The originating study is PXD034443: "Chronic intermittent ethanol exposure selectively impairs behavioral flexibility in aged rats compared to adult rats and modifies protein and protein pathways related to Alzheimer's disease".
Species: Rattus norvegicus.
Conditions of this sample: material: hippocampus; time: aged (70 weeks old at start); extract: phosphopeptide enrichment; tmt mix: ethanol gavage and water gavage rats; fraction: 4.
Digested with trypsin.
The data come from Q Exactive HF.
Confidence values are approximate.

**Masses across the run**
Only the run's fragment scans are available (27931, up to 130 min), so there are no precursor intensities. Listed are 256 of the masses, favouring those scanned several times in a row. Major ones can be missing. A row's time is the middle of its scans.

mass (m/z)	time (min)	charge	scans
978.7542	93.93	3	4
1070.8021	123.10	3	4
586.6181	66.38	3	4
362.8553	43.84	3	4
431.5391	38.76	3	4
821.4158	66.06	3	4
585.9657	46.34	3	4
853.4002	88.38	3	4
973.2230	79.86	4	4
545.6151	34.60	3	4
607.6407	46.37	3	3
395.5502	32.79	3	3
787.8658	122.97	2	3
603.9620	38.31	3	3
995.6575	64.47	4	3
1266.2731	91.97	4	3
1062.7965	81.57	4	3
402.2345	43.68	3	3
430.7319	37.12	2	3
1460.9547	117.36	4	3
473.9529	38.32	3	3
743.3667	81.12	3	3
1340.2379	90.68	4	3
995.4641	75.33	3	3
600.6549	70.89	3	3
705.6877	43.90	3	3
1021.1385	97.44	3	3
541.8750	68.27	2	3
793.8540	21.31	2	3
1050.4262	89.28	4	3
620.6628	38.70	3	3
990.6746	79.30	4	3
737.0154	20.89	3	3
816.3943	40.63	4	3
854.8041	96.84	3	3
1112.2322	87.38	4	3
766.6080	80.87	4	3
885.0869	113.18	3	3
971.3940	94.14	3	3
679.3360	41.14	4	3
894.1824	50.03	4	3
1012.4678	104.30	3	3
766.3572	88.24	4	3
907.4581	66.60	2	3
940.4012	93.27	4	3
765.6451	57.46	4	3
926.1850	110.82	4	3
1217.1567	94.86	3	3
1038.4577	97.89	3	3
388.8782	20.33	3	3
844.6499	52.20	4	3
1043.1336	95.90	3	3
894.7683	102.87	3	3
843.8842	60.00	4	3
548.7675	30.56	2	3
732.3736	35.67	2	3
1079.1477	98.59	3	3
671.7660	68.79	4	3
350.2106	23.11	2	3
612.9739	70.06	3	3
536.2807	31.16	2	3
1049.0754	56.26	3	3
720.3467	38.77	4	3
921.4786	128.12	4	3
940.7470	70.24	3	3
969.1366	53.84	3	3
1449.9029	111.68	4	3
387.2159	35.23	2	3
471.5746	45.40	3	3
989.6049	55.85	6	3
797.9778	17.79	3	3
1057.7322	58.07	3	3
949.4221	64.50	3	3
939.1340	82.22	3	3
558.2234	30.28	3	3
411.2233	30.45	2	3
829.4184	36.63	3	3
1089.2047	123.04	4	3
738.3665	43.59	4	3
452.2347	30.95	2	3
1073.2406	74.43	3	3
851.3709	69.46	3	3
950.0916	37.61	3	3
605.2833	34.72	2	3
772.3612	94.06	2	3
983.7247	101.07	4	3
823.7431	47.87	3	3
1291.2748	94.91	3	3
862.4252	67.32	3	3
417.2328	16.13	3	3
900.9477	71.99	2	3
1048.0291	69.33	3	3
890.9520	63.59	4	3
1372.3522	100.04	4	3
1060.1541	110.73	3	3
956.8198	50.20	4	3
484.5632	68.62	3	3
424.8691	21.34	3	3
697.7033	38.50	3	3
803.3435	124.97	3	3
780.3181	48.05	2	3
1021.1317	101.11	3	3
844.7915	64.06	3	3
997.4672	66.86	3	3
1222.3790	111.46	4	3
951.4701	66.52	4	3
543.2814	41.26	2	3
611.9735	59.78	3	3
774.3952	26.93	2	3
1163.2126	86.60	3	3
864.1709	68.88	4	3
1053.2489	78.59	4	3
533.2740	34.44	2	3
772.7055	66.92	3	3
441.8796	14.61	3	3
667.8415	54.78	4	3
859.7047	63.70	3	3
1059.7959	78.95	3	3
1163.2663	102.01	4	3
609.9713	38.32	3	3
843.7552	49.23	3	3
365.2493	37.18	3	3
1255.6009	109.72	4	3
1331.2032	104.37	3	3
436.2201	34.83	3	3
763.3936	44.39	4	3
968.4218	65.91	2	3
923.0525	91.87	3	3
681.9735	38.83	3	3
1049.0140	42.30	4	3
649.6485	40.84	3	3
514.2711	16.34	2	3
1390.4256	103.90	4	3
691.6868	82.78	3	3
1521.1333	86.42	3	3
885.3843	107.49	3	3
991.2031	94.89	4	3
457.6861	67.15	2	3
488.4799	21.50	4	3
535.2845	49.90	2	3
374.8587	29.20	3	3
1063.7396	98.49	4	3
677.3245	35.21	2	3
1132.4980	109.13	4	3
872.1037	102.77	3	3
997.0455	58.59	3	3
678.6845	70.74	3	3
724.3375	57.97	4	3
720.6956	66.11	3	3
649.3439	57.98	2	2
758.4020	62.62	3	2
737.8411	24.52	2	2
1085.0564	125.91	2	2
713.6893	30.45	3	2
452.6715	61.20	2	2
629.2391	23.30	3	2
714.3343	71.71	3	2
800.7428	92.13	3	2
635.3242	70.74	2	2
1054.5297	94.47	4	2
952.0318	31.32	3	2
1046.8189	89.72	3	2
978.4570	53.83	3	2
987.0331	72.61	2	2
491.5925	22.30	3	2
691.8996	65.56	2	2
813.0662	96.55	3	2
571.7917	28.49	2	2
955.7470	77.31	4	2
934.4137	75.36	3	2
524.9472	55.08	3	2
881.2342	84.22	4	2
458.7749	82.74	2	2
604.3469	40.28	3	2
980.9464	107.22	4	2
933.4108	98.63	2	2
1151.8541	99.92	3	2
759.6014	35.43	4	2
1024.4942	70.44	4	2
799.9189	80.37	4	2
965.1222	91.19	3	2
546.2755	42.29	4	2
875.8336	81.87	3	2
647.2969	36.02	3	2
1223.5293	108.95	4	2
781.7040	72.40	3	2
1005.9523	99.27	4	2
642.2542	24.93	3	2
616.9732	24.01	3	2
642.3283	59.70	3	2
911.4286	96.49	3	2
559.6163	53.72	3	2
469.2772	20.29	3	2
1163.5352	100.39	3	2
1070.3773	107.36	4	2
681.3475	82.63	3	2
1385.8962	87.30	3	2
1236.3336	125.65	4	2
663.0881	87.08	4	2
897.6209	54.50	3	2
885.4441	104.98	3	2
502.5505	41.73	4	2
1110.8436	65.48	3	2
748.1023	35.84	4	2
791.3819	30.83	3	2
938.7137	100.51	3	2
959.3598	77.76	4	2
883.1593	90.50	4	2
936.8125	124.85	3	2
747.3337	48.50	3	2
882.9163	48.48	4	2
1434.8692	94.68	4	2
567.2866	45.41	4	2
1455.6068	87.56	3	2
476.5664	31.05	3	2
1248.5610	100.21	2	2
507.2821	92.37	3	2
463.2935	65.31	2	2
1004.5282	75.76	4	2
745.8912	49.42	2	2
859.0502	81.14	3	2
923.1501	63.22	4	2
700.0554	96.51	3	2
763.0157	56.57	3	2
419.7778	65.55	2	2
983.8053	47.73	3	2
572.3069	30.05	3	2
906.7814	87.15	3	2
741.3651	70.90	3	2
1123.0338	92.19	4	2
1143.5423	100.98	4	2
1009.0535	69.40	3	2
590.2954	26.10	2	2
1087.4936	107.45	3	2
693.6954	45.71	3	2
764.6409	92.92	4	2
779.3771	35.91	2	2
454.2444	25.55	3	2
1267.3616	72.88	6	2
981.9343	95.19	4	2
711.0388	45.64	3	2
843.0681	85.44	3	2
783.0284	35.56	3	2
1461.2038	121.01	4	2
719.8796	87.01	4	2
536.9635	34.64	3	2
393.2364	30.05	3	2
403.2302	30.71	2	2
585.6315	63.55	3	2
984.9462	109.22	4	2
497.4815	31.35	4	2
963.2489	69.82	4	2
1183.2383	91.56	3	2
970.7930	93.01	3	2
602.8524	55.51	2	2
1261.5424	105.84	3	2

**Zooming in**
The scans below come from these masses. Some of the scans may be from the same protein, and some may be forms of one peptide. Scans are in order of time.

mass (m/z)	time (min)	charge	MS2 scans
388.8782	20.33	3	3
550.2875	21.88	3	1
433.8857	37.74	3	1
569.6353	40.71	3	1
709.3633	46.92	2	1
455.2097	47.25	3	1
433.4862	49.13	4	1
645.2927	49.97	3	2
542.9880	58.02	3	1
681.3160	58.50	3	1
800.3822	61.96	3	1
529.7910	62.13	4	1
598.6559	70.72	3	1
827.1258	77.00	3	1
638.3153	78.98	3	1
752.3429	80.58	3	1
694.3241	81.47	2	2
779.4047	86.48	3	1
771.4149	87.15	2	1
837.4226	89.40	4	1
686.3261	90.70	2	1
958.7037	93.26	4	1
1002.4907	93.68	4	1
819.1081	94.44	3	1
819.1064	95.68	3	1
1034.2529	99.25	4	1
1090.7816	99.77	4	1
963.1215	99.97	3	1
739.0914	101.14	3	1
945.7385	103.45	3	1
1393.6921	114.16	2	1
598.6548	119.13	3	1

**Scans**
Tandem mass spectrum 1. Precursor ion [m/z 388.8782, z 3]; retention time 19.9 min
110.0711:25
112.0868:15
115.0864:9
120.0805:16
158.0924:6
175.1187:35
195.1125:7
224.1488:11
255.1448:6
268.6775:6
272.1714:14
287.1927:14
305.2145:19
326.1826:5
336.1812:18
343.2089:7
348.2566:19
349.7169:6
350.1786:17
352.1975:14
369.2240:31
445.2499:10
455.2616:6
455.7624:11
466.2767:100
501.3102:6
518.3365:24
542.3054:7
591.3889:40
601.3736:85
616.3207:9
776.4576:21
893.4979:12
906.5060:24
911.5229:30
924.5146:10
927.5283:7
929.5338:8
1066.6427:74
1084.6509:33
Proposed sequence: [TMTpro]-GRT[Phospho]PPPR
How sure: high
Protein: Ribonuclease 3 (Drosha, E9PTR3)
Peaks accounted for:
  175.1187 y1
  272.1714 y2
  369.2240 y3
  466.2767 y4
  518.3365 b2
  350.1786 b3++
  158.0924 y1-NH3
  255.1448 y2-NH3
  352.1975 y3-NH3
  501.3102 b2-NH3
  601.3736 b3-H3PO4
  349.7169 b4-H3PO4++
  195.1125 int. PP
  112.0868 Imm-R-NH3
  305.2145 cleaved tag

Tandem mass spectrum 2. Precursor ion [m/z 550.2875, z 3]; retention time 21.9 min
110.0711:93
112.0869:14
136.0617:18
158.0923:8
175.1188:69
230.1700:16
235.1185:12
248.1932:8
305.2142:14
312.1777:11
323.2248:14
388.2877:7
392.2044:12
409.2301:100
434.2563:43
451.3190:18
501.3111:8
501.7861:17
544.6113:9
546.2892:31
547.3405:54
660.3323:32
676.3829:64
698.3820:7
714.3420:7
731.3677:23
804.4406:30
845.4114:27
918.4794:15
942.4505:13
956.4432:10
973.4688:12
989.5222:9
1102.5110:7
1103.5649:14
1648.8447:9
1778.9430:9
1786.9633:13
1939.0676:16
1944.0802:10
Proposed sequence: [TMTpro]-ELEQNANHPHR
How sure: high
Protein: BAG family molecular chaperone regulator 5 (Bag5, Q5QJC9)
Peaks accounted for:
  175.1188 y1
  312.1777 y2
  409.2301 y3
  546.2892 y4
  660.3323 y5
  731.3677 y6
  845.4114 y7
  973.4688 y8
  1102.5110 y9
  434.2563 b1
  547.3405 b2
  676.3829 b3
  804.4406 b4
  918.4794 b5
  989.5222 b6
  1103.5649 b7
  158.0923 y1-NH3
  392.2044 y3-NH3
  714.3420 y6-NH3
  956.4432 y8-NH3
  544.6113 parent-NH3+++
  1648.8447 parent
  235.1185 int. HP
  110.0711 Imm-H
  112.0869 Imm-R-NH3
  305.2142 cleaved tag

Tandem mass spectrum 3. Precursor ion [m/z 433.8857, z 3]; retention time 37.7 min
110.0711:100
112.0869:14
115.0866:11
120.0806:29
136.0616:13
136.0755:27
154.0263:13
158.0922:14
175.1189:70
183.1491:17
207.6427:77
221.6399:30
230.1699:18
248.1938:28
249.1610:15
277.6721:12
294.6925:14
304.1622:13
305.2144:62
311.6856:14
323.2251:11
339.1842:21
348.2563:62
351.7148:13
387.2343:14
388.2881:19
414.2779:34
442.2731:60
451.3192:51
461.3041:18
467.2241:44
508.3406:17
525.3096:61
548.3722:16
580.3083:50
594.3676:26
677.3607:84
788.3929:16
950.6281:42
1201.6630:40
Proposed sequence: [TMTpro]-HT[Phospho]PLYER
How sure: high
Protein: Family with sequence similarity 120 member A (Fam120a, D4AB03)
Peaks accounted for:
  175.1189 y1
  304.1622 y2
  467.2241 y3
  580.3083 y4
  677.3607 y5
  339.1842 y5++
  442.2731 b1
  221.6399 b1++
  158.0922 y1-NH3
  525.3096 b2-H3PO4
  311.6856 b3-H3PO4++
  414.2779 a1
  110.0711 Imm-H
  112.0869 Imm-R-NH3
  136.0755 Imm-Y
  305.2144 cleaved tag

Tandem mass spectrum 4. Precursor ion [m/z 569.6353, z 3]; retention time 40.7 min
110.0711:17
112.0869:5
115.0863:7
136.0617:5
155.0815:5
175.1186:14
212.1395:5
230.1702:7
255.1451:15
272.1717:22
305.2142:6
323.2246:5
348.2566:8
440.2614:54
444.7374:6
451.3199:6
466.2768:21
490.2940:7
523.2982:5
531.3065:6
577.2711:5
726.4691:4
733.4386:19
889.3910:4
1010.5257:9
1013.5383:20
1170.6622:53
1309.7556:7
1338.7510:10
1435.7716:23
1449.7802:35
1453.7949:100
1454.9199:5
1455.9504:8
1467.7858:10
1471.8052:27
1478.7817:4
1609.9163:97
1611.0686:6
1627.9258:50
Proposed sequence: [TMTpro]-GGATERPLT[Phospho]PAPR
How sure: high
Protein: Trinucleotide repeat-containing gene 18 protein (Tnrc18, A0A8I6AKW0)
Peaks accounted for:
  175.1186 y1
  272.1717 y2
  440.2614 y4
  490.2940 b3
  255.1451 y2-NH3
  523.2982 y5-H3PO4
  733.4386 y7-H3PO4
  112.0869 Imm-R-NH3
  305.2142 cleaved tag

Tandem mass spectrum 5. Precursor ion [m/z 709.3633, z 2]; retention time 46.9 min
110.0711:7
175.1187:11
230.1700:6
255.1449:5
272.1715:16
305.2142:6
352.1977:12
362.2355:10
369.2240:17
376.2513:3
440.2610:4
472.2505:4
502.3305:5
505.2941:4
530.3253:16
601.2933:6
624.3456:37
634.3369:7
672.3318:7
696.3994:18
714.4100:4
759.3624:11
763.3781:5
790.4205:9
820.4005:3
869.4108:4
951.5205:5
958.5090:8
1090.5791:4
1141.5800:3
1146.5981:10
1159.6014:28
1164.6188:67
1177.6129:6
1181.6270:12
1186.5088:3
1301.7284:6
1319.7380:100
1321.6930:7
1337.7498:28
Proposed sequence: [TMTpro]-GPAPS[Phospho]PSAPPR
How sure: high
Protein: Dishevelled-binding antagonist of beta-catenin 3 (Dact3, M0R4J7)
Peaks accounted for:
  175.1187 y1
  272.1715 y2
  369.2240 y3
  440.2610 y4
  624.3456 y6
  362.2355 b1
  530.3253 b3
  255.1449 y2-NH3
  352.1977 y3-NH3
  790.4205 y8-H3PO4
  958.5090 y10-H3PO4
  696.3994 b5-H3PO4
  951.5205 b8-H3PO4
  502.3305 a3
  305.2142 cleaved tag

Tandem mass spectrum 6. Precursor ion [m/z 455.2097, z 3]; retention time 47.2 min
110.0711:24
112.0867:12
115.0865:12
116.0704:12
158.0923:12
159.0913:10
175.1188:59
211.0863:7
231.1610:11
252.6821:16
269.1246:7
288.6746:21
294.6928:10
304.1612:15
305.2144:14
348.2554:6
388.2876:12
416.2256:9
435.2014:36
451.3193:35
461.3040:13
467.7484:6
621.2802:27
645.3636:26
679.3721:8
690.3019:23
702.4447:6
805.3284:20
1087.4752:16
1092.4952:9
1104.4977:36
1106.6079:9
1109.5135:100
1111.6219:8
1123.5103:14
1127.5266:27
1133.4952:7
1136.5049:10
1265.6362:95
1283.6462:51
Proposed sequence: [TMTpro]-RDS[Phospho]WMER
How sure: high
Protein: Disks large-associated protein 3 (Dlgap3, P97838)
Peaks accounted for:
  175.1188 y1
  304.1612 y2
  435.2014 y3
  621.2802 y4
  231.1610 b1++
  288.6746 b2++
  158.0923 y1-NH3
  690.3019 y5-H3PO4
  805.3284 y6-H3PO4
  645.3636 b3-H3PO4
  416.2256 b4-H3PO4++
  112.0867 Imm-R-NH3
  159.0913 Imm-W
  305.2144 cleaved tag

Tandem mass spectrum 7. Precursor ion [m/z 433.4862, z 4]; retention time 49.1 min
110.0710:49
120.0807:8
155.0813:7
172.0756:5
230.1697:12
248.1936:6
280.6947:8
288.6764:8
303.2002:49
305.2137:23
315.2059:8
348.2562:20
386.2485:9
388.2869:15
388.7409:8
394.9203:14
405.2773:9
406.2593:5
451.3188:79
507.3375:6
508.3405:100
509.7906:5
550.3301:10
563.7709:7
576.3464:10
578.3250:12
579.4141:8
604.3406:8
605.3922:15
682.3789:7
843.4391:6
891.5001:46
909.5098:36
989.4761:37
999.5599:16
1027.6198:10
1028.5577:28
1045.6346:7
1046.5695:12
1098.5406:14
Proposed sequence: [TMTpro]-VRS[Phospho]FDHPGK[TMTpro]
How sure: high
Protein: 4'-phosphopantetheine phosphatase (Pank4, Q923S8)
Peaks accounted for:
  451.3188 y1
  508.3405 y2
  605.3922 y3
  303.2002 y3++
  280.6947 b2++
  989.4761 b5
  563.7709 b6++
  315.2059 b3-H3PO4++
  388.7409 b4-H3PO4++
  891.5001 b5-H3PO4
  1028.5577 b6-H3PO4
  155.0813 int. PG
  110.0710 Imm-H
  120.0807 Imm-F
  305.2137 cleaved tag

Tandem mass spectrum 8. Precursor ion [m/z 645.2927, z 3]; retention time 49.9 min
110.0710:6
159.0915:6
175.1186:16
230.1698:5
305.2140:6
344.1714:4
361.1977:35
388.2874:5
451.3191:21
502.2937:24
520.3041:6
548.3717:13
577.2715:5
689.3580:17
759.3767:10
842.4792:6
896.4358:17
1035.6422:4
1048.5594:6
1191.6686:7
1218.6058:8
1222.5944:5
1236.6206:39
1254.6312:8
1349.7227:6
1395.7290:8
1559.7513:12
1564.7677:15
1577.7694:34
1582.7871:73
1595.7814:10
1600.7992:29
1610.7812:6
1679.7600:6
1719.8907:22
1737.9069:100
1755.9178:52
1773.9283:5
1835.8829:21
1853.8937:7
Proposed sequence: [TMTpro]-GAS[Phospho]PSRHS[Phospho]ISEWR
How sure: medium
Competing matches: [TMTpro]-GASPS[Phospho]RHS[Phospho]ISEWR [very low]
The fragments leave the site open.
Protein: Phosphatidylinositol transfer protein, membrane-associated 2 (Pitpnm2, A0A8I6AUE0)
Peaks accounted for, assuming the first:
  175.1186 y1
  361.1977 y2
  577.2715 y4
  344.1714 y2-NH3
  759.3767 y6-H3PO4
  896.4358 y7-H3PO4
  1236.6206 y10-H3PO4
  502.2937 b3-H3PO4
  842.4792 b6-H3PO4
  110.0710 Imm-H
  159.0915 Imm-W
  305.2140 cleaved tag

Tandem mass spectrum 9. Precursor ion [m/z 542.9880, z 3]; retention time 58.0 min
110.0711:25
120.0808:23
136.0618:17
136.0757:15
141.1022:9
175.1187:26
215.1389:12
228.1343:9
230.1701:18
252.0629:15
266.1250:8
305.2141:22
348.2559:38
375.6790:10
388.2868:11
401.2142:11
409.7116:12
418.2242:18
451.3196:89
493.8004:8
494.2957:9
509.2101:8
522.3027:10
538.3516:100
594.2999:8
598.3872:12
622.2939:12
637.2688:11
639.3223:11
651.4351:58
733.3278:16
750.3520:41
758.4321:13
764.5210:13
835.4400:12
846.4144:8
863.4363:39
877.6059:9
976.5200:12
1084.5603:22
Proposed sequence: LNEQHQLILSK[TMTpro]
How sure: high
Protein: Small ArfGAP 1 (Smap1, A0ABK0L9X6)
Peaks accounted for:
  451.3196 y1
  538.3516 y2
  651.4351 y3
  764.5210 y4
  877.6059 y5
  228.1343 b2
  622.2939 b5
  750.3520 b6
  375.6790 b6++
  863.4363 b7
  976.5200 b8
  733.3278 b6-NH3
  846.4144 b7-NH3
  594.2999 a5
  835.4400 a7
  266.1250 int. QH
  509.2101 int. NEQH
  110.0711 Imm-H
  305.2141 cleaved tag

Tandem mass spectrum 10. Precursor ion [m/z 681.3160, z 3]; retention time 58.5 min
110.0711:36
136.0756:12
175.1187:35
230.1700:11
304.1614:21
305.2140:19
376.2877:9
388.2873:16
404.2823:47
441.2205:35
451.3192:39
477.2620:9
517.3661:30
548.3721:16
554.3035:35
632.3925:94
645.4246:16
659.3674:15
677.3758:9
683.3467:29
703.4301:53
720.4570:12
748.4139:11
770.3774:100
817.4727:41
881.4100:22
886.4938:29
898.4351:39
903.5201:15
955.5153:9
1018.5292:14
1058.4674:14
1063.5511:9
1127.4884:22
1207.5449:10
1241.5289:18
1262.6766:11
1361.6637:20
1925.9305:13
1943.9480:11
Proposed sequence: [TMTpro]-VLDANS[Phospho]C[Carbamidomethyl]QSELHER
How sure: high
Protein: Serine/threonine-protein kinase MARK2 (Mark2, O08679)
Peaks accounted for:
  175.1187 y1
  304.1614 y2
  441.2205 y3
  554.3035 y4
  683.3467 y5
  770.3774 y6
  898.4351 y7
  1058.4674 y8
  404.2823 b1
  517.3661 b2
  632.3925 b3
  703.4301 b4
  817.4727 b5
  881.4100 y7-NH3
  1241.5289 y10-H3PO4
  886.4938 b6-H3PO4
  376.2877 a1
  110.0711 Imm-H
  305.2140 cleaved tag

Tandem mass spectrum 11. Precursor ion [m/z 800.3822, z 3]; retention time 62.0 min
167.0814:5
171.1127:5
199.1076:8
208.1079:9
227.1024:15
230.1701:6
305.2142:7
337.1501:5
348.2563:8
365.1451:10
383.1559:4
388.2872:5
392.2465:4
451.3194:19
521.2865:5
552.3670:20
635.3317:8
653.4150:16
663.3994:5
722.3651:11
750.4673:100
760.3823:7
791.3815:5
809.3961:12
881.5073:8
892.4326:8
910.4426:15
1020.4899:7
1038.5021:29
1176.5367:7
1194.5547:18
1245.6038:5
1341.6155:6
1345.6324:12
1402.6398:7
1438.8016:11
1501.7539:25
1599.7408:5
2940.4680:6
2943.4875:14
Proposed sequence: [TMTpro]-SENSSTQSS[Phospho]PEMPTTK[TMTpro]
How sure: fairly high
Competing matches: [TMTpro]-SENSSTQS[Phospho]SPEMPTTK[TMTpro] [very low]
The fragments leave the site open.
Protein: Rap1 GTPase-activating protein (Rap1gap, A0A8I5ZN32)
Peaks accounted for, assuming the first:
  451.3194 y1
  552.3670 y2
  653.4150 y3
  750.4673 y4
  881.5073 y5
  392.2465 b1
  521.2865 b2
  635.3317 b3
  722.3651 b4
  809.3961 b5
  910.4426 b6
  1038.5021 b7
  791.3815 b5-H2O
  892.4326 b6-H2O
  1020.4899 b7-H2O
  1194.5547 b9-H3PO4
  171.1127 int. PT-CO
  199.1076 int. PT
  227.1024 int. PE
  305.2142 cleaved tag

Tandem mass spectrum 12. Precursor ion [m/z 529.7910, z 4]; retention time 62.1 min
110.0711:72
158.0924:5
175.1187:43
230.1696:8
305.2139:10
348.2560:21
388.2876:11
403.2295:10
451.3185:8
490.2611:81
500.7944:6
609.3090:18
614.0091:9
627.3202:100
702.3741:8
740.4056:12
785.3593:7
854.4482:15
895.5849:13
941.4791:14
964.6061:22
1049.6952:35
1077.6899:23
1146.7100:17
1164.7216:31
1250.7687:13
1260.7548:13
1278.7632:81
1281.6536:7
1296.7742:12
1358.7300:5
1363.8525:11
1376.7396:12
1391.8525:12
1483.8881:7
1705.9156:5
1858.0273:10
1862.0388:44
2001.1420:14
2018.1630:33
Proposed sequence: [TMTpro]-K[TMTpro]SAS[Phospho]LSNLHSLDR
How sure: fairly high
Protein: Protein chibby homolog 1 (Cby1, Q8K4I6)
Peaks accounted for:
  175.1187 y1
  403.2295 y3
  490.2611 y4
  627.3202 y5
  740.4056 y6
  854.4482 y7
  941.4791 y8
  895.5849 b3
  1376.7396 b7
  158.0924 y1-NH3
  609.3090 y5-H2O
  1281.6536 y12-H3PO4
  964.6061 b4-H3PO4
  1077.6899 b5-H3PO4
  1164.7216 b6-H3PO4
  1278.7632 b7-H3PO4
  1358.7300 b7-H2O
  1391.8525 b8-H3PO4
  110.0711 Imm-H
  305.2139 cleaved tag

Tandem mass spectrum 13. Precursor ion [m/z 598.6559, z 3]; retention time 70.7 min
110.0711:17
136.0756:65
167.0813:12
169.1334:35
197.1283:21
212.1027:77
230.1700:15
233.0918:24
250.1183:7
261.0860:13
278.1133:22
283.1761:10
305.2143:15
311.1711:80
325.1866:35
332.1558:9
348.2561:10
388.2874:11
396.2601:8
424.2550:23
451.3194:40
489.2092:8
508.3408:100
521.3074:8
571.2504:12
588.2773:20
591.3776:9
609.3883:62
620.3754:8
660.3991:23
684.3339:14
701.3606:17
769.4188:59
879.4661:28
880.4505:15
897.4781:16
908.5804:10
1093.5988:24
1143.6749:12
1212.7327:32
Proposed sequence: YNPNVLPVQC[Carbamidomethyl]TGK[TMTpro]
How sure: high
Protein: Sodium/potassium-transporting ATPase subunit beta-1 (Atp1b1, P07340)
Peaks accounted for:
  451.3194 y1
  508.3408 y2
  609.3883 y3
  769.4188 y4
  1093.5988 y7
  278.1133 b2
  489.2092 b4
  588.2773 b5
  701.3606 b6
  897.4781 b8
  591.3776 y3-H2O
  261.0860 b2-NH3
  571.2504 b5-NH3
  684.3339 b6-NH3
  879.4661 b8-H2O
  880.4505 b8-NH3
  250.1183 a2
  169.1334 int. PV-CO
  197.1283 int. PV
  212.1027 int. NP
  311.1711 int. PNV
  325.1866 int. PVQ
  424.2550 int. PNVL
  521.3074 int. PNVLP
  620.3754 int. PNVLPV
  136.0756 Imm-Y
  305.2143 cleaved tag

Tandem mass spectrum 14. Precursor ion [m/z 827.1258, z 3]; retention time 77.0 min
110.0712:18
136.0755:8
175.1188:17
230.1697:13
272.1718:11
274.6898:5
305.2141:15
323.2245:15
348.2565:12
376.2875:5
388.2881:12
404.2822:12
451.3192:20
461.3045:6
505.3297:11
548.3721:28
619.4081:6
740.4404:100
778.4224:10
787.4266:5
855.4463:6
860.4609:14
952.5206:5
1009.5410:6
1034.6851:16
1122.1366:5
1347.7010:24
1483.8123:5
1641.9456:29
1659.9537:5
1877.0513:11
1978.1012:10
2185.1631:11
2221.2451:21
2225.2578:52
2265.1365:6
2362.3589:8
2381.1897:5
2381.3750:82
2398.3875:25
Proposed sequence: [TMTpro]-VTPK[TMTpro]PAS[Phospho]TGPDPLVQQR
How sure: low
Competing matches: [TMTpro]-VTPK[TMTpro]PAST[Phospho]GPDPLVQQR [very low]
The fragments leave the site open.
Protein: Cyclin-dependent kinase 5 regulatory subunit 2 (Cdk5r2, F1M491)
Peaks accounted for, assuming the first:
  175.1188 y1
  740.4404 y6
  952.5206 y8
  1009.5410 y9
  404.2822 b1
  505.3297 b2
  1034.6851 b4
  1347.7010 y13-H3PO4
  1877.0513 y15-H3PO4
  1978.1012 y16-H3PO4
  1641.9456 b11-H3PO4
  376.2875 a1
  305.2141 cleaved tag

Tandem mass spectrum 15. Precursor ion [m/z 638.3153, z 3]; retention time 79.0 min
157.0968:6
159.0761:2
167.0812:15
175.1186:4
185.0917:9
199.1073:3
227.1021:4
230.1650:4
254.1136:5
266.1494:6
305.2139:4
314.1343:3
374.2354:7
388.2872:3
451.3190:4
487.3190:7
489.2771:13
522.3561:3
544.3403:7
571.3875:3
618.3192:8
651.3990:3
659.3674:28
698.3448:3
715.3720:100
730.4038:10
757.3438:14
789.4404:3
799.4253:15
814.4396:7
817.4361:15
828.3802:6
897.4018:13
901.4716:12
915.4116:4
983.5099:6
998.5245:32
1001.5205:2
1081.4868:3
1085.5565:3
Proposed sequence: [TMTpro]-S[Phospho]LGDASPSVPESVGAR
How sure: high
Protein: Dishevelled-binding antagonist of beta-catenin 3 (Dact3, M0R4J7)
Peaks accounted for:
  175.1186 y1
  489.2771 y5
  618.3192 y6
  715.3720 y7
  814.4396 y8
  901.4716 y9
  998.5245 y10
  1085.5565 y11
  757.3438 b4
  828.3802 b5
  915.4116 b6
  698.3448 y7-NH3
  487.3190 b2-H3PO4
  544.3403 b3-H3PO4
  659.3674 b4-H3PO4
  730.4038 b5-H3PO4
  817.4361 b6-H3PO4
  897.4018 b6-H2O
  1001.5205 b8-H3PO4
  1081.4868 b8-H2O
  157.0968 int. VG
  159.0761 int. AS
  167.0812 int. SP-H2O
  185.0917 int. SP
  199.1073 int. PE-CO
  227.1021 int. PE
  314.1343 int. PES
  305.2139 cleaved tag

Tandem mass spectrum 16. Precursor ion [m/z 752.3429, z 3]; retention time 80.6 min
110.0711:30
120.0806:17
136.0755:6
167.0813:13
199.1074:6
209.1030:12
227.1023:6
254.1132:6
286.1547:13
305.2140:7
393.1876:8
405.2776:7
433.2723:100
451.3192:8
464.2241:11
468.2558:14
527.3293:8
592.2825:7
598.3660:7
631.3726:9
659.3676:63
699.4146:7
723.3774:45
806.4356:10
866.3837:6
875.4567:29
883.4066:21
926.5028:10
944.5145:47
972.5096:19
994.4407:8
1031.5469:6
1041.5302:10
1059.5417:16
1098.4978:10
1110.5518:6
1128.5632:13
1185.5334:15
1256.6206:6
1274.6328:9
Proposed sequence: [TMTpro]-QPEFS[Phospho]PSSQC[Carbamidomethyl]PSAHAQL
How sure: high
Protein: Isoform 1B of Metabotropic glutamate receptor 1 (Grm1, P23385-2)
Peaks accounted for:
  468.2558 y4
  723.3774 y7
  883.4066 y8
  1098.4978 y10
  1185.5334 y11
  433.2723 b1
  659.3676 b3
  806.4356 b4
  866.3837 y8-NH3
  994.4407 y9-NH3
  875.4567 b5-H3PO4
  972.5096 b6-H3PO4
  1059.5417 b7-H3PO4
  1274.6328 b9-H3PO4
  405.2776 a1
  631.3726 a3
  199.1074 int. PE-CO
  209.1030 int. AH
  227.1023 int. PE
  393.1876 int. PSAH
  464.2241 int. PSAHA
  592.2825 int. PSAHAQ
  110.0711 Imm-H
  120.0806 Imm-F
  305.2140 cleaved tag

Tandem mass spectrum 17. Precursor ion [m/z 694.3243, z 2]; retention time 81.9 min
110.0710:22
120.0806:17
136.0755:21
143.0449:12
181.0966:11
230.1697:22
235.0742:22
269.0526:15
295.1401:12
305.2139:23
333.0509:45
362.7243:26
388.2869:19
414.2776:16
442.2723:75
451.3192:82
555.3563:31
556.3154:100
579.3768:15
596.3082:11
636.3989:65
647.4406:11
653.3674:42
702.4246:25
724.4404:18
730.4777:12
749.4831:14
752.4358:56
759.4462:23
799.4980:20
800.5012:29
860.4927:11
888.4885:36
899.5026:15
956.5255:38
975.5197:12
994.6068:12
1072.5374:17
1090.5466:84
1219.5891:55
Proposed sequence: [TMTpro]-HNPVFGVM[Oxidation]S[Phospho]
How sure: high
Protein: Actin-related protein 3 (Actr3, Q4V7C7)
Peaks accounted for:
  333.0509 y2
  442.2723 b1
  556.3154 b2
  653.3674 b3
  752.4358 b4
  899.5026 b5
  956.5255 b6
  235.0742 y2-H3PO4
  269.0526 y2-CH4SO
  414.2776 a1
  724.4404 a4
  110.0710 Imm-H
  120.0806 Imm-F
  305.2139 cleaved tag
Likely also present: [TMTpro]-HIFGESDELIGQK[TMTpro] (3+), giving y1 451.3192, b2 555.3563, y2 579.3768, y3 636.3989, b3 702.4246, y4 749.4831, b4 759.4462, b5 888.4885, b6 975.5197, b7 1090.5466, b8 1219.5891

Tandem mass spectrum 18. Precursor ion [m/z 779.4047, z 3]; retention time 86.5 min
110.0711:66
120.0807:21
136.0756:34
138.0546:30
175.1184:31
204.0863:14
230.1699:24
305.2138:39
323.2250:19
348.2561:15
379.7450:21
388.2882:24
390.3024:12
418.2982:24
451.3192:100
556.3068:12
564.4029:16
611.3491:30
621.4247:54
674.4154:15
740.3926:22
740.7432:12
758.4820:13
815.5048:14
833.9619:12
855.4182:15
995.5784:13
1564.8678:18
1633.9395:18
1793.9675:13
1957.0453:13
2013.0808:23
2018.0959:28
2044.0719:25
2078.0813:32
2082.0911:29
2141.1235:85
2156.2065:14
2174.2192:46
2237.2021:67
Proposed sequence: [TMTpro]-IQQLS[Phospho]EGSM[Oxidation]FGHGLK[TMTpro]
How sure: medium
Competing matches: [TMTpro]-IQQLSEGS[Phospho]M[Oxidation]FGHGLK[TMTpro] [very low]
The fragments leave the site open.
Protein: Transmembrane and coiled-coil domain family 2 (Tmcc2, D3ZE26)
Peaks accounted for, assuming the first:
  451.3192 y1
  564.4029 y2
  621.4247 y3
  758.4820 y4
  379.7450 y4++
  815.5048 y5
  418.2982 b1
  674.4154 b3
  390.3024 a1
  110.0711 Imm-H
  120.0807 Imm-F
  305.2138 cleaved tag

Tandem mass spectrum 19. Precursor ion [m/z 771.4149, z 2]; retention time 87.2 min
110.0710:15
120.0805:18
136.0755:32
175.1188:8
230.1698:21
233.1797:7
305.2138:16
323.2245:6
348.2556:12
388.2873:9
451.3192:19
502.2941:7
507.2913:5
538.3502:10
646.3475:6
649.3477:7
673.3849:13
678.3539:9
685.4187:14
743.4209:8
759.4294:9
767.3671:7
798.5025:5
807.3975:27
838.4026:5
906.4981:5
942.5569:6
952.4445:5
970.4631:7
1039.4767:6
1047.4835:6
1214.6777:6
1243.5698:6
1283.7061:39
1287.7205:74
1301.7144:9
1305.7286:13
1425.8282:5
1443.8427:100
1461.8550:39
Proposed sequence: [TMTpro]-GAS[Phospho]GSIFSK[TMTpro]
How sure: high
Protein: Serine/threonine-protein kinase MARK2 (Mark2, O08679)
Peaks accounted for:
  451.3192 y1
  538.3502 y2
  685.4187 y3
  798.5025 y4
  942.5569 y6
  502.2941 b3-H3PO4
  646.3475 b5-H3PO4
  759.4294 b6-H3PO4
  906.4981 b7-H3PO4
  120.0805 Imm-F
  305.2138 cleaved tag

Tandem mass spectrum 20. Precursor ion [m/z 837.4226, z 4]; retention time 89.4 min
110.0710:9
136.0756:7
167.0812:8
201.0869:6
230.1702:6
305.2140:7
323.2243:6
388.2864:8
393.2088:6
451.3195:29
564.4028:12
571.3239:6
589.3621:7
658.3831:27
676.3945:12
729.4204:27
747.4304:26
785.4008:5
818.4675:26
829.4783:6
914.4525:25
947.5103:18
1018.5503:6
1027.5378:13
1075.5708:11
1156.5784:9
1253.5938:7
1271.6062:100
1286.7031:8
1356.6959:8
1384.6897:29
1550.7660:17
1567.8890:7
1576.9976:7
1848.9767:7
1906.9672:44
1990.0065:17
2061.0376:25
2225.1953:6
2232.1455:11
Proposed sequence: [TMTpro]-AAAASAAEAGIAT[Phospho]PGTEGERDSDDALLK[TMTpro]
How sure: low
Competing matches: [TMTpro]-AAAASAAEAGIATPGTEGERDS[Phospho]DDALLK[TMTpro] [very low]; [TMTpro]-AAAASAAEAGIATPGT[Phospho]EGERDSDDALLK[TMTpro] [very low]
The fragments leave the site open.
Protein: 26S proteasome non-ATPase regulatory subunit 4 (Psmd4, A6K2U1)
Peaks accounted for, assuming the first:
  451.3195 y1
  564.4028 y2
  1906.9672 y15
  589.3621 b4
  676.3945 b5
  747.4304 b6
  818.4675 b7
  947.5103 b8
  1018.5503 b9
  1075.5708 b10
  1990.0065 y16-H3PO4
  2061.0376 y17-H3PO4
  658.3831 b5-H2O
  729.4204 b6-H2O
  201.0869 int. AE
  305.2140 cleaved tag

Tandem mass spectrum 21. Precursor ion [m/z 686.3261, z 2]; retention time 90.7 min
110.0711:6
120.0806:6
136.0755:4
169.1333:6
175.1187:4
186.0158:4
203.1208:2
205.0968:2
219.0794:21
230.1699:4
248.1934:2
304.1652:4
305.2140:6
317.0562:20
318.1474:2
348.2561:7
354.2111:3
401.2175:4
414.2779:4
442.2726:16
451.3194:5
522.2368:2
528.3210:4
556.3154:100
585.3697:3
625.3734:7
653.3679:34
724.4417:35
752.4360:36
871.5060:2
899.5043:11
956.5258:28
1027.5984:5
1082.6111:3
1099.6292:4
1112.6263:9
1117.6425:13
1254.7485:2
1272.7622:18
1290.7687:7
Relative to scan 17, this peptide measures about 16.00 Da lighter. Recurring here: that scan's b1, b2, b3, b4, b5 and b6. Moved by the same mass: that scan's y2 to 317.0562.
Proposed sequence: [TMTpro]-HNPVFGVMS[Phospho]
How sure: high
Protein: Actin-related protein 3 (Actr3, Q4V7C7)
Peaks accounted for:
  186.0158 y1
  317.0562 y2
  442.2726 b1
  556.3154 b2
  653.3679 b3
  752.4360 b4
  899.5043 b5
  956.5258 b6
  219.0794 y2-H3PO4
  318.1474 y3-H3PO4
  522.2368 y5-H3PO4
  414.2779 a1
  528.3210 a2
  625.3734 a3
  724.4417 a4
  871.5060 a5
  205.0968 int. FG
  304.1652 int. VFG
  401.2175 int. PVFG
  110.0711 Imm-H
  120.0806 Imm-F
  305.2140 cleaved tag

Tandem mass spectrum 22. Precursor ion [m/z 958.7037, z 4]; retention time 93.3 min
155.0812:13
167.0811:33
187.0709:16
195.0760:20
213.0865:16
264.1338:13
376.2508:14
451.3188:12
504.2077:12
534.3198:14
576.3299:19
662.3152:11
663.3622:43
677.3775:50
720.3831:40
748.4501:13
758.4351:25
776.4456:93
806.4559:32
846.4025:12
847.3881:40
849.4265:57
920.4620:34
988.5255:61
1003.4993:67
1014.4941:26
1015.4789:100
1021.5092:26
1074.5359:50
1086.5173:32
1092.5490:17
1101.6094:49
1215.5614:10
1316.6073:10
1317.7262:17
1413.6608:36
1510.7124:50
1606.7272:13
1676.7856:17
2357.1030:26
Proposed sequence: no reliable match

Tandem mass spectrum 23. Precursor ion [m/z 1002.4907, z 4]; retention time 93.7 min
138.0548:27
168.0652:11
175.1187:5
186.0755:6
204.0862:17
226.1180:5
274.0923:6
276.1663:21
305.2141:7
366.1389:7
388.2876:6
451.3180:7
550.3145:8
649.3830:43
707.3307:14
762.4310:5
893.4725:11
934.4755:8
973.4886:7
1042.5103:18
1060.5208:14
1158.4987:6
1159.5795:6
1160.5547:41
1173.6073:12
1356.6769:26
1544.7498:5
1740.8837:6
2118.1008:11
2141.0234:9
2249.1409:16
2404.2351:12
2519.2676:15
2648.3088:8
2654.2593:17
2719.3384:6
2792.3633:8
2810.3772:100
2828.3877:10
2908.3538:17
Proposed sequence: [TMTpro]-SSAVSS[Phospho]EGSLAENGVMAEEK[TMTpro]PVPQLNGSTADTR
How sure: low
Competing matches: [TMTpro]-SSAVS[Phospho]SEGSLAENGVMAEEK[TMTpro]PVPQLNGSTADTR [very low]
The fragments leave the site open.
Protein: Family with sequence similarity 120 member A (Fam120a, D4AB03)
Peaks accounted for, assuming the first:
  175.1187 y1
  276.1663 y2
  707.3307 y7
  2404.2351 y20
  550.3145 b3
  649.3830 b4
  1158.4987 b9-H2O
  762.4310 int. AEEK[TMTpro]
  305.2141 cleaved tag

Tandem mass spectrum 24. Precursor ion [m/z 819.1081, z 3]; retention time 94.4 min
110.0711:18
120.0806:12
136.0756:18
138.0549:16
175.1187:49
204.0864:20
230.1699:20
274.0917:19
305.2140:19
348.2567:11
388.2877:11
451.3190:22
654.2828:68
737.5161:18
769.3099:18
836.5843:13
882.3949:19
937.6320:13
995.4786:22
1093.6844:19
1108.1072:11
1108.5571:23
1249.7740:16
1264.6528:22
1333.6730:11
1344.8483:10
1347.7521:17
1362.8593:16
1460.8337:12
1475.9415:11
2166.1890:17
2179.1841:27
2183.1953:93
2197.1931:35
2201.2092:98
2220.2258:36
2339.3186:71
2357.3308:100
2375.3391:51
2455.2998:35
Proposed sequence: [TMTpro]-K[TMTpro]VTSS[Phospho]GVLLLDNYSDR
How sure: medium
Competing matches: [TMTpro]-K[TMTpro]VTS[Phospho]SGVLLLDNYSDR [very low]
The fragments leave the site open.
Protein: 3',5'-cyclic-AMP phosphodiesterase 4D (Pde4d, P14270) (or a close relative)
Peaks accounted for, assuming the first:
  175.1187 y1
  654.2828 y5
  769.3099 y6
  882.3949 y7
  995.4786 y8
  1108.5571 y9
  1264.6528 y11
  737.5161 b1
  836.5843 b2
  937.6320 b3
  1347.7521 b7
  1460.8337 b8
  1333.6730 y12-H3PO4
  1093.6844 b5-H3PO4
  1249.7740 b7-H3PO4
  1362.8593 b8-H3PO4
  1475.9415 b9-H3PO4
  2455.2998 parent
  136.0756 Imm-Y
  305.2140 cleaved tag

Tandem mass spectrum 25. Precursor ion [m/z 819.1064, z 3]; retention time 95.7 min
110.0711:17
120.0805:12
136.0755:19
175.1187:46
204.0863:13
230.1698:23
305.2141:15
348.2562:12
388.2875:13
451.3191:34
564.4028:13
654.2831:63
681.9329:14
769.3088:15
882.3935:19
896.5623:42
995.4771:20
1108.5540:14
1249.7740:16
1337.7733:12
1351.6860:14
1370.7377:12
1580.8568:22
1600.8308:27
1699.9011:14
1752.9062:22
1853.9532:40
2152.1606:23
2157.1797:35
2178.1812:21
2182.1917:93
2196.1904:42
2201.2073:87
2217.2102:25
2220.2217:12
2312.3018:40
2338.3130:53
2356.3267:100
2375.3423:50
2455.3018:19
Proposed sequence: [TMTpro]-K[TMTpro]VTS[Phospho]SGVLLLDNYSDR
How sure: medium
Competing matches: [TMTpro]-K[TMTpro]VT[Phospho]SSGVLLLDNYSDR [very low]
The fragments leave the site open.
Protein: 3',5'-cyclic-AMP phosphodiesterase 4D (Pde4d, P14270) (or a close relative)
Peaks accounted for, assuming the first:
  175.1187 y1
  654.2831 y5
  769.3088 y6
  882.3935 y7
  995.4771 y8
  1108.5540 y9
  1351.6860 y12
  1249.7740 b7-H3PO4
  681.9329 b8-H3PO4++
  2455.3018 parent
  136.0755 Imm-Y
  305.2141 cleaved tag

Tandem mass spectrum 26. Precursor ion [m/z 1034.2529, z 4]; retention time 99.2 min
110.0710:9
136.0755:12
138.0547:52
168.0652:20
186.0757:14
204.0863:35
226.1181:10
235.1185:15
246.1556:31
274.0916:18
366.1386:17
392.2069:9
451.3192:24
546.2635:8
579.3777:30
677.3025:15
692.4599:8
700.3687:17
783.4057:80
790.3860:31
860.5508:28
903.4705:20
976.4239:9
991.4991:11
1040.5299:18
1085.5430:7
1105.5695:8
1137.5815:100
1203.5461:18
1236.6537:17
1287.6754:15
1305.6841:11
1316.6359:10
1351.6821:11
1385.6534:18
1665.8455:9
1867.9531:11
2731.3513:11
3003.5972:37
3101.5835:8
Proposed sequence: [TMTpro]-SGNHT[Phospho]PPQLSPSLSQSTYTTGGSLDVPHIIMQGDAR
How sure: fairly high
Protein: Ankyrin repeat and sterile alpha motif domain-containing protein 1B (Anks1b, P0C6S7)
Peaks accounted for:
  246.1556 y2
  546.2635 y5
  677.3025 y6
  790.3860 y7
  903.4705 y8
  1040.5299 y9
  1137.5815 y10
  1236.6537 y11
  1351.6821 y12
  1665.8455 y16
  2731.3513 y26
  700.3687 b4
  1203.5461 b8
  1316.6359 b9
  783.4057 b5-H3PO4
  392.2069 b5-H3PO4++
  1105.5695 b8-H3PO4
  1305.6841 b10-H3PO4
  1385.6534 b10-H2O
  226.1181 int. PQ
  235.1185 int. PH
  110.0710 Imm-H
  136.0755 Imm-Y

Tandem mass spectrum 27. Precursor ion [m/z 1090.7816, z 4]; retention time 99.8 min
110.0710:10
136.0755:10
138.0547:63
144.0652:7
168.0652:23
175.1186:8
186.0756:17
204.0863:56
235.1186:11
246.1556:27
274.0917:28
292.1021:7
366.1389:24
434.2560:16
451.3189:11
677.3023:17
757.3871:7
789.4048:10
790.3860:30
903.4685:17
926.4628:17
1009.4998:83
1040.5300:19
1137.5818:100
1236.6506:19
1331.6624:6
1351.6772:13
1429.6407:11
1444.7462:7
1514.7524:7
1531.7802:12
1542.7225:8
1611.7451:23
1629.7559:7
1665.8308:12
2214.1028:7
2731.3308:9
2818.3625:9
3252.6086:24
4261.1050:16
Compared with scan 26, the neutral mass is about 226.11 Da heavier. The peaks in common include that scan's y7, y8, y9, y10, y11, y12, y16 and y26. Moved by the same mass: that scan's b4 to 926.4628 (b6 here), b8 to 1429.6407 (b10 here), b9 to 1542.7225 (b11 here).
Proposed sequence: [TMTpro]-EPSGNHT[Phospho]PPQLSPSLSQSTYTTGGSLDVPHIIMQGDAR
How sure: fairly high
Protein: Ankyrin repeat and sterile alpha motif domain-containing protein 1B (Anks1b, P0C6S7)
Peaks accounted for:
  175.1186 y1
  246.1556 y2
  677.3023 y6
  790.3860 y7
  903.4685 y8
  1040.5300 y9
  1137.5818 y10
  1236.6506 y11
  1351.6772 y12
  1665.8308 y16
  2731.3308 y26
  2818.3625 y27
  434.2560 b1
  789.4048 b5
  926.4628 b6
  1429.6407 b10
  1542.7225 b11
  1629.7559 b12
  1009.4998 b7-H3PO4
  1331.6624 b10-H3PO4
  1444.7462 b11-H3PO4
  1531.7802 b12-H3PO4
  1611.7451 b12-H2O
  235.1186 int. PH
  110.0710 Imm-H
  136.0755 Imm-Y

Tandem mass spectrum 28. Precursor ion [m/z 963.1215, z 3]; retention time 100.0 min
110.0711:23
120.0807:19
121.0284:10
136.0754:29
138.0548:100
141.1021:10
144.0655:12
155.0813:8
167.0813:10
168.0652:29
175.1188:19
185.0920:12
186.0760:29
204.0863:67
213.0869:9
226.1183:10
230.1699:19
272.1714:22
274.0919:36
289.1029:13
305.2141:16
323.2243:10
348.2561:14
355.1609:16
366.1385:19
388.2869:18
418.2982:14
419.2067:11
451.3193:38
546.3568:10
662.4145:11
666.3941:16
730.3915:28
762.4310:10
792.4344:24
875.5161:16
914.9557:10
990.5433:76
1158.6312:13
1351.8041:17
Proposed sequence: [TMTpro]-LQESIDPAGEETMSPTS[Phospho]PTLM[Oxidation]PR
How sure: low
Competing matches: [TMTpro]-LQESIDPAGEETMS[Phospho]PTSPTLM[Oxidation]PR [very low]; [TMTpro]-LQESIDPAGEETMSPT[Phospho]SPTLM[Oxidation]PR [very low]
The fragments leave the site open.
Protein: Transient receptor potential cation channel subfamily M member 3 (Trpm3, A0A8I6ALW5)
Peaks accounted for, assuming the first:
  175.1188 y1
  272.1714 y2
  419.2067 y3
  730.3915 y6
  418.2982 b1
  546.3568 b2
  762.4310 b4
  875.5161 b5
  990.5433 b6
  1158.6312 b8
  666.3941 y6-CH4SO
  226.1183 int. PAG
  355.1609 int. PAGE
  305.2141 cleaved tag

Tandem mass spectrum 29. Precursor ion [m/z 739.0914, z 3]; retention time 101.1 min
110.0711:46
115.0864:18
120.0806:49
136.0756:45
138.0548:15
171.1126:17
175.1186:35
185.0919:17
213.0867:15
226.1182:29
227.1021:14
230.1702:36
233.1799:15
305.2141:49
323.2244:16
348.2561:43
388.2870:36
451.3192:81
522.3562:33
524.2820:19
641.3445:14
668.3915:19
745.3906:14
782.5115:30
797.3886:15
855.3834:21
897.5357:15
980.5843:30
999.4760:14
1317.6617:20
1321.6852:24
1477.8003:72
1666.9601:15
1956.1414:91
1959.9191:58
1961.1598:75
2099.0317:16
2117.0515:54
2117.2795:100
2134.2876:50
Proposed sequence: [TMTpro]-TVS[Phospho]K[TMTpro]VDDFLAK[TMTpro]
How sure: low
Competing matches: [TMTpro]-T[Phospho]VSK[TMTpro]VDDFLAK[TMTpro] [very low]
The fragments leave the site open.
Protein: 6-phosphogluconate dehydrogenase, decarboxylating (Pgd, P85968)
Peaks accounted for, assuming the first:
  451.3192 y1
  522.3562 y2
  782.5115 y4
  897.5357 y5
  668.3915 b7-H3PO4++
  1666.9601 b10-H3PO4
  120.0806 Imm-F
  305.2141 cleaved tag

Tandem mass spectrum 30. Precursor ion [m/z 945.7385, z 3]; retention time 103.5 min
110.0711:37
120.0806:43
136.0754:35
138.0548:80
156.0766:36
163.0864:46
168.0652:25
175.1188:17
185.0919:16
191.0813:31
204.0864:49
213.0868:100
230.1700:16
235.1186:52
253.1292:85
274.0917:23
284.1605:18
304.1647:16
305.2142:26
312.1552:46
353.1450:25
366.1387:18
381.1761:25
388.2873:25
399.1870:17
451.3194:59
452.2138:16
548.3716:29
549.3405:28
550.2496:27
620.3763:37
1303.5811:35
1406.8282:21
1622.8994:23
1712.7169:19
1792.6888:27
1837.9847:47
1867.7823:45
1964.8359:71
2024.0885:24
Proposed sequence: unknown

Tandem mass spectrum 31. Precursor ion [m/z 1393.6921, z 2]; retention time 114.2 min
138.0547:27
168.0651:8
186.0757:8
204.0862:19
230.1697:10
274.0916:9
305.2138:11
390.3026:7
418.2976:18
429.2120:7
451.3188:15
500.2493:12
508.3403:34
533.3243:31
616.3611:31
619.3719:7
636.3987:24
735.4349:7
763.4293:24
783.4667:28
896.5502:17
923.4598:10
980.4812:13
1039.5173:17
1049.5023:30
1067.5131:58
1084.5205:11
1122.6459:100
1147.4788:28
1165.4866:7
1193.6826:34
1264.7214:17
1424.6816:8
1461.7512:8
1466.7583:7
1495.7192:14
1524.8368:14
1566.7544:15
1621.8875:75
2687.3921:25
Proposed sequence: [TMTpro]-LDT[Phospho]FC[Carbamidomethyl]GSPPYAAPELFQGK[TMTpro]
How sure: high
Protein: Serine/threonine-protein kinase MARK2 (Mark2, O08679) (or a close relative)
Peaks accounted for:
  451.3188 y1
  508.3403 y2
  636.3987 y3
  783.4667 y4
  896.5502 y5
  1122.6459 y7
  1193.6826 y8
  1264.7214 y9
  1524.8368 y11
  1621.8875 y12
  418.2976 b1
  533.3243 b2
  1165.4866 b7
  619.3719 y3-NH3
  616.3611 b3-H3PO4
  763.4293 b4-H3PO4
  923.4598 b5-H3PO4
  980.4812 b6-H3PO4
  1067.5131 b7-H3PO4
  1147.4788 b7-H2O
  1424.6816 b10-H3PO4
  1495.7192 b11-H3PO4
  1566.7544 b12-H3PO4
  390.3026 a1
  429.2120 int. PPYA
  500.2493 int. PPYAA
  305.2138 cleaved tag

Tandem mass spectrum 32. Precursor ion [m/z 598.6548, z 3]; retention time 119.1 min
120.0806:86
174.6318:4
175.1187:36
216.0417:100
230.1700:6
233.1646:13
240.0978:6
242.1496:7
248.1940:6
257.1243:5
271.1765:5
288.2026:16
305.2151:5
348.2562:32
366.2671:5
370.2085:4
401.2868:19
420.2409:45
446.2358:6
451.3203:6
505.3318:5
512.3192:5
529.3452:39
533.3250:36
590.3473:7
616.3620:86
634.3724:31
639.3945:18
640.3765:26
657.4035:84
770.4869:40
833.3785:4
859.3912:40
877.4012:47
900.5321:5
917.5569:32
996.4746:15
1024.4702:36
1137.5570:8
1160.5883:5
Proposed sequence: [TMTpro]-DITY[Phospho]FIQQLLR
How sure: high
Protein: Actin-related protein 3 (Actr3, Q4V7C7)
Peaks accounted for:
  175.1187 y1
  288.2026 y2
  401.2868 y3
  529.3452 y4
  657.4035 y5
  770.4869 y6
  917.5569 y7
  1160.5883 y8
  420.2409 b1
  533.3250 b2
  634.3724 b3
  877.4012 b4
  1024.4702 b5
  1137.5570 b6
  271.1765 y2-NH3
  512.3192 y4-NH3
  640.3765 y5-NH3
  900.5321 y7-NH3
  616.3620 b3-H2O
  859.3912 b4-H2O
  505.3318 a2
  996.4746 a5
  242.1496 int. IQ
  257.1243 int. QQ
  370.2085 int. IQQ
  120.0806 Imm-F
  216.0417 Imm-Y(ph)
  305.2151 cleaved tag

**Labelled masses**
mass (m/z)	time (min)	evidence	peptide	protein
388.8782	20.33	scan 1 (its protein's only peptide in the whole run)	[TMTpro]-GRT[Phospho]PPPR	Drosha (rests on one peptide)
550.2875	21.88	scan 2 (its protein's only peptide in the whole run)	[TMTpro]-ELEQNANHPHR	Bag5 (rests on one peptide)
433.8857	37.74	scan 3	[TMTpro]-HT[Phospho]PLYER	Fam120a
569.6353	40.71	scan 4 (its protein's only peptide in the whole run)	[TMTpro]-GGATERPLT[Phospho]PAPR	Tnrc18 (rests on one peptide)
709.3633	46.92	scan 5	[TMTpro]-GPAPS[Phospho]PSAPPR	Dact3
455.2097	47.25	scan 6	[TMTpro]-RDS[Phospho]WMER	Dlgap3
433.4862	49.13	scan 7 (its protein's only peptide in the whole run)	[TMTpro]-VRS[Phospho]FDHPGK[TMTpro]	Pank4 (rests on one peptide)
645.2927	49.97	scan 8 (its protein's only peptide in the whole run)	[TMTpro]-GAS[Phospho]PSRHS[Phospho]ISEWR (site uncertain)	Pitpnm2 (rests on one peptide)
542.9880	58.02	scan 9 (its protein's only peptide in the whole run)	LNEQHQLILSK[TMTpro]	Smap1 (rests on one peptide)
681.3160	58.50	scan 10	[TMTpro]-VLDANS[Phospho]C[Carbamidomethyl]QSELHER	Mark2
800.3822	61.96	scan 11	[TMTpro]-SENSSTQSS[Phospho]PEMPTTK[TMTpro] (site uncertain)	Rap1gap
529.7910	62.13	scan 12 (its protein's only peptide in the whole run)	[TMTpro]-K[TMTpro]SAS[Phospho]LSNLHSLDR	Cby1 (rests on one peptide)
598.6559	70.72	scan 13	YNPNVLPVQC[Carbamidomethyl]TGK[TMTpro]	Atp1b1
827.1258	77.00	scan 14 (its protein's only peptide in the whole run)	[TMTpro]-VTPK[TMTpro]PAS[Phospho]TGPDPLVQQR (site uncertain)	Cdk5r2 (rests on one peptide)
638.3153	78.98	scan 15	[TMTpro]-S[Phospho]LGDASPSVPESVGAR	Dact3
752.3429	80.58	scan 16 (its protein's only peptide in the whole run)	[TMTpro]-QPEFS[Phospho]PSSQC[Carbamidomethyl]PSAHAQL	Grm1 (rests on one peptide)
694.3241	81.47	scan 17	[TMTpro]-HNPVFGVM[Oxidation]S[Phospho]	Actr3
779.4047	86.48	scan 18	[TMTpro]-IQQLS[Phospho]EGSM[Oxidation]FGHGLK[TMTpro] (site uncertain)	Tmcc2
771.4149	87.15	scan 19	[TMTpro]-GAS[Phospho]GSIFSK[TMTpro]	Mark2
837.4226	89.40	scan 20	[TMTpro]-AAAASAAEAGIAT[Phospho]PGTEGERDSDDALLK[TMTpro] (site uncertain)	Psmd4
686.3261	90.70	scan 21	[TMTpro]-HNPVFGVMS[Phospho]	Actr3
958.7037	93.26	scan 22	unknown	-
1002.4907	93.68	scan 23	[TMTpro]-SSAVSS[Phospho]EGSLAENGVMAEEK[TMTpro]PVPQLNGSTADTR (site uncertain)	Fam120a
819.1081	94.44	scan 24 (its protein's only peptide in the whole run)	[TMTpro]-K[TMTpro]VTSS[Phospho]GVLLLDNYSDR (site uncertain)	Pde4d (or a close relative) (rests on one peptide)
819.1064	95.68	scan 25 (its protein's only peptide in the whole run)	[TMTpro]-K[TMTpro]VTS[Phospho]SGVLLLDNYSDR (site uncertain)	Pde4d (or a close relative) (rests on one peptide)
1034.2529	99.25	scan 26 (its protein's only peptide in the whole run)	[TMTpro]-SGNHT[Phospho]PPQLSPSLSQSTYTTGGSLDVPHIIMQGDAR	Anks1b (rests on one peptide)
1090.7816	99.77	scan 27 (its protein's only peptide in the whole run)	[TMTpro]-EPSGNHT[Phospho]PPQLSPSLSQSTYTTGGSLDVPHIIMQGDAR	Anks1b (rests on one peptide)
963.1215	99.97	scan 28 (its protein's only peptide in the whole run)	[TMTpro]-LQESIDPAGEETMSPTS[Phospho]PTLM[Oxidation]PR (site uncertain)	Trpm3 (rests on one peptide)
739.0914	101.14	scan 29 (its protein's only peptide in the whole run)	[TMTpro]-TVS[Phospho]K[TMTpro]VDDFLAK[TMTpro] (site uncertain)	Pgd (rests on one peptide)
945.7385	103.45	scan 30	unknown	-
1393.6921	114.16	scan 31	[TMTpro]-LDT[Phospho]FC[Carbamidomethyl]GSPPYAAPELFQGK[TMTpro]	Mark2 (or a close relative)
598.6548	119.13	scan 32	[TMTpro]-DITY[Phospho]FIQQLLR	Actr3

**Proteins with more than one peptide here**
- Scans 3 and 23: 2 peptides of Family with sequence similarity 120 member A (Fam120a, D4AB03). These scans cover residues 425-431 and 1038-1070 of its 1116 residues.
- Scans 5 and 15: 2 peptides of Dishevelled-binding antagonist of beta-catenin 3 (Dact3, M0R4J7). These scans cover residues 219-234 and 531-541 of its 672 residues.
- Scans 10, 19 and 31: 3 peptides of Serine/threonine-protein kinase MARK2 (Mark2, O08679). These scans cover residues 206-224, 572-580 and 651-664 of its 722 residues. 1 of the peptides could also come from a close relative.
- Scans 17, 21 and 32: 2 peptides of Actin-related protein 3 (Actr3, Q4V7C7). These scans cover residues 199-209 and 410-418 of its 418 residues.
- Scans 26 and 27: 2 peptides of Ankyrin repeat and sterile alpha motif domain-containing protein 1B (Anks1b, P0C6S7). These scans cover residues 963-1000 of its 1260 residues.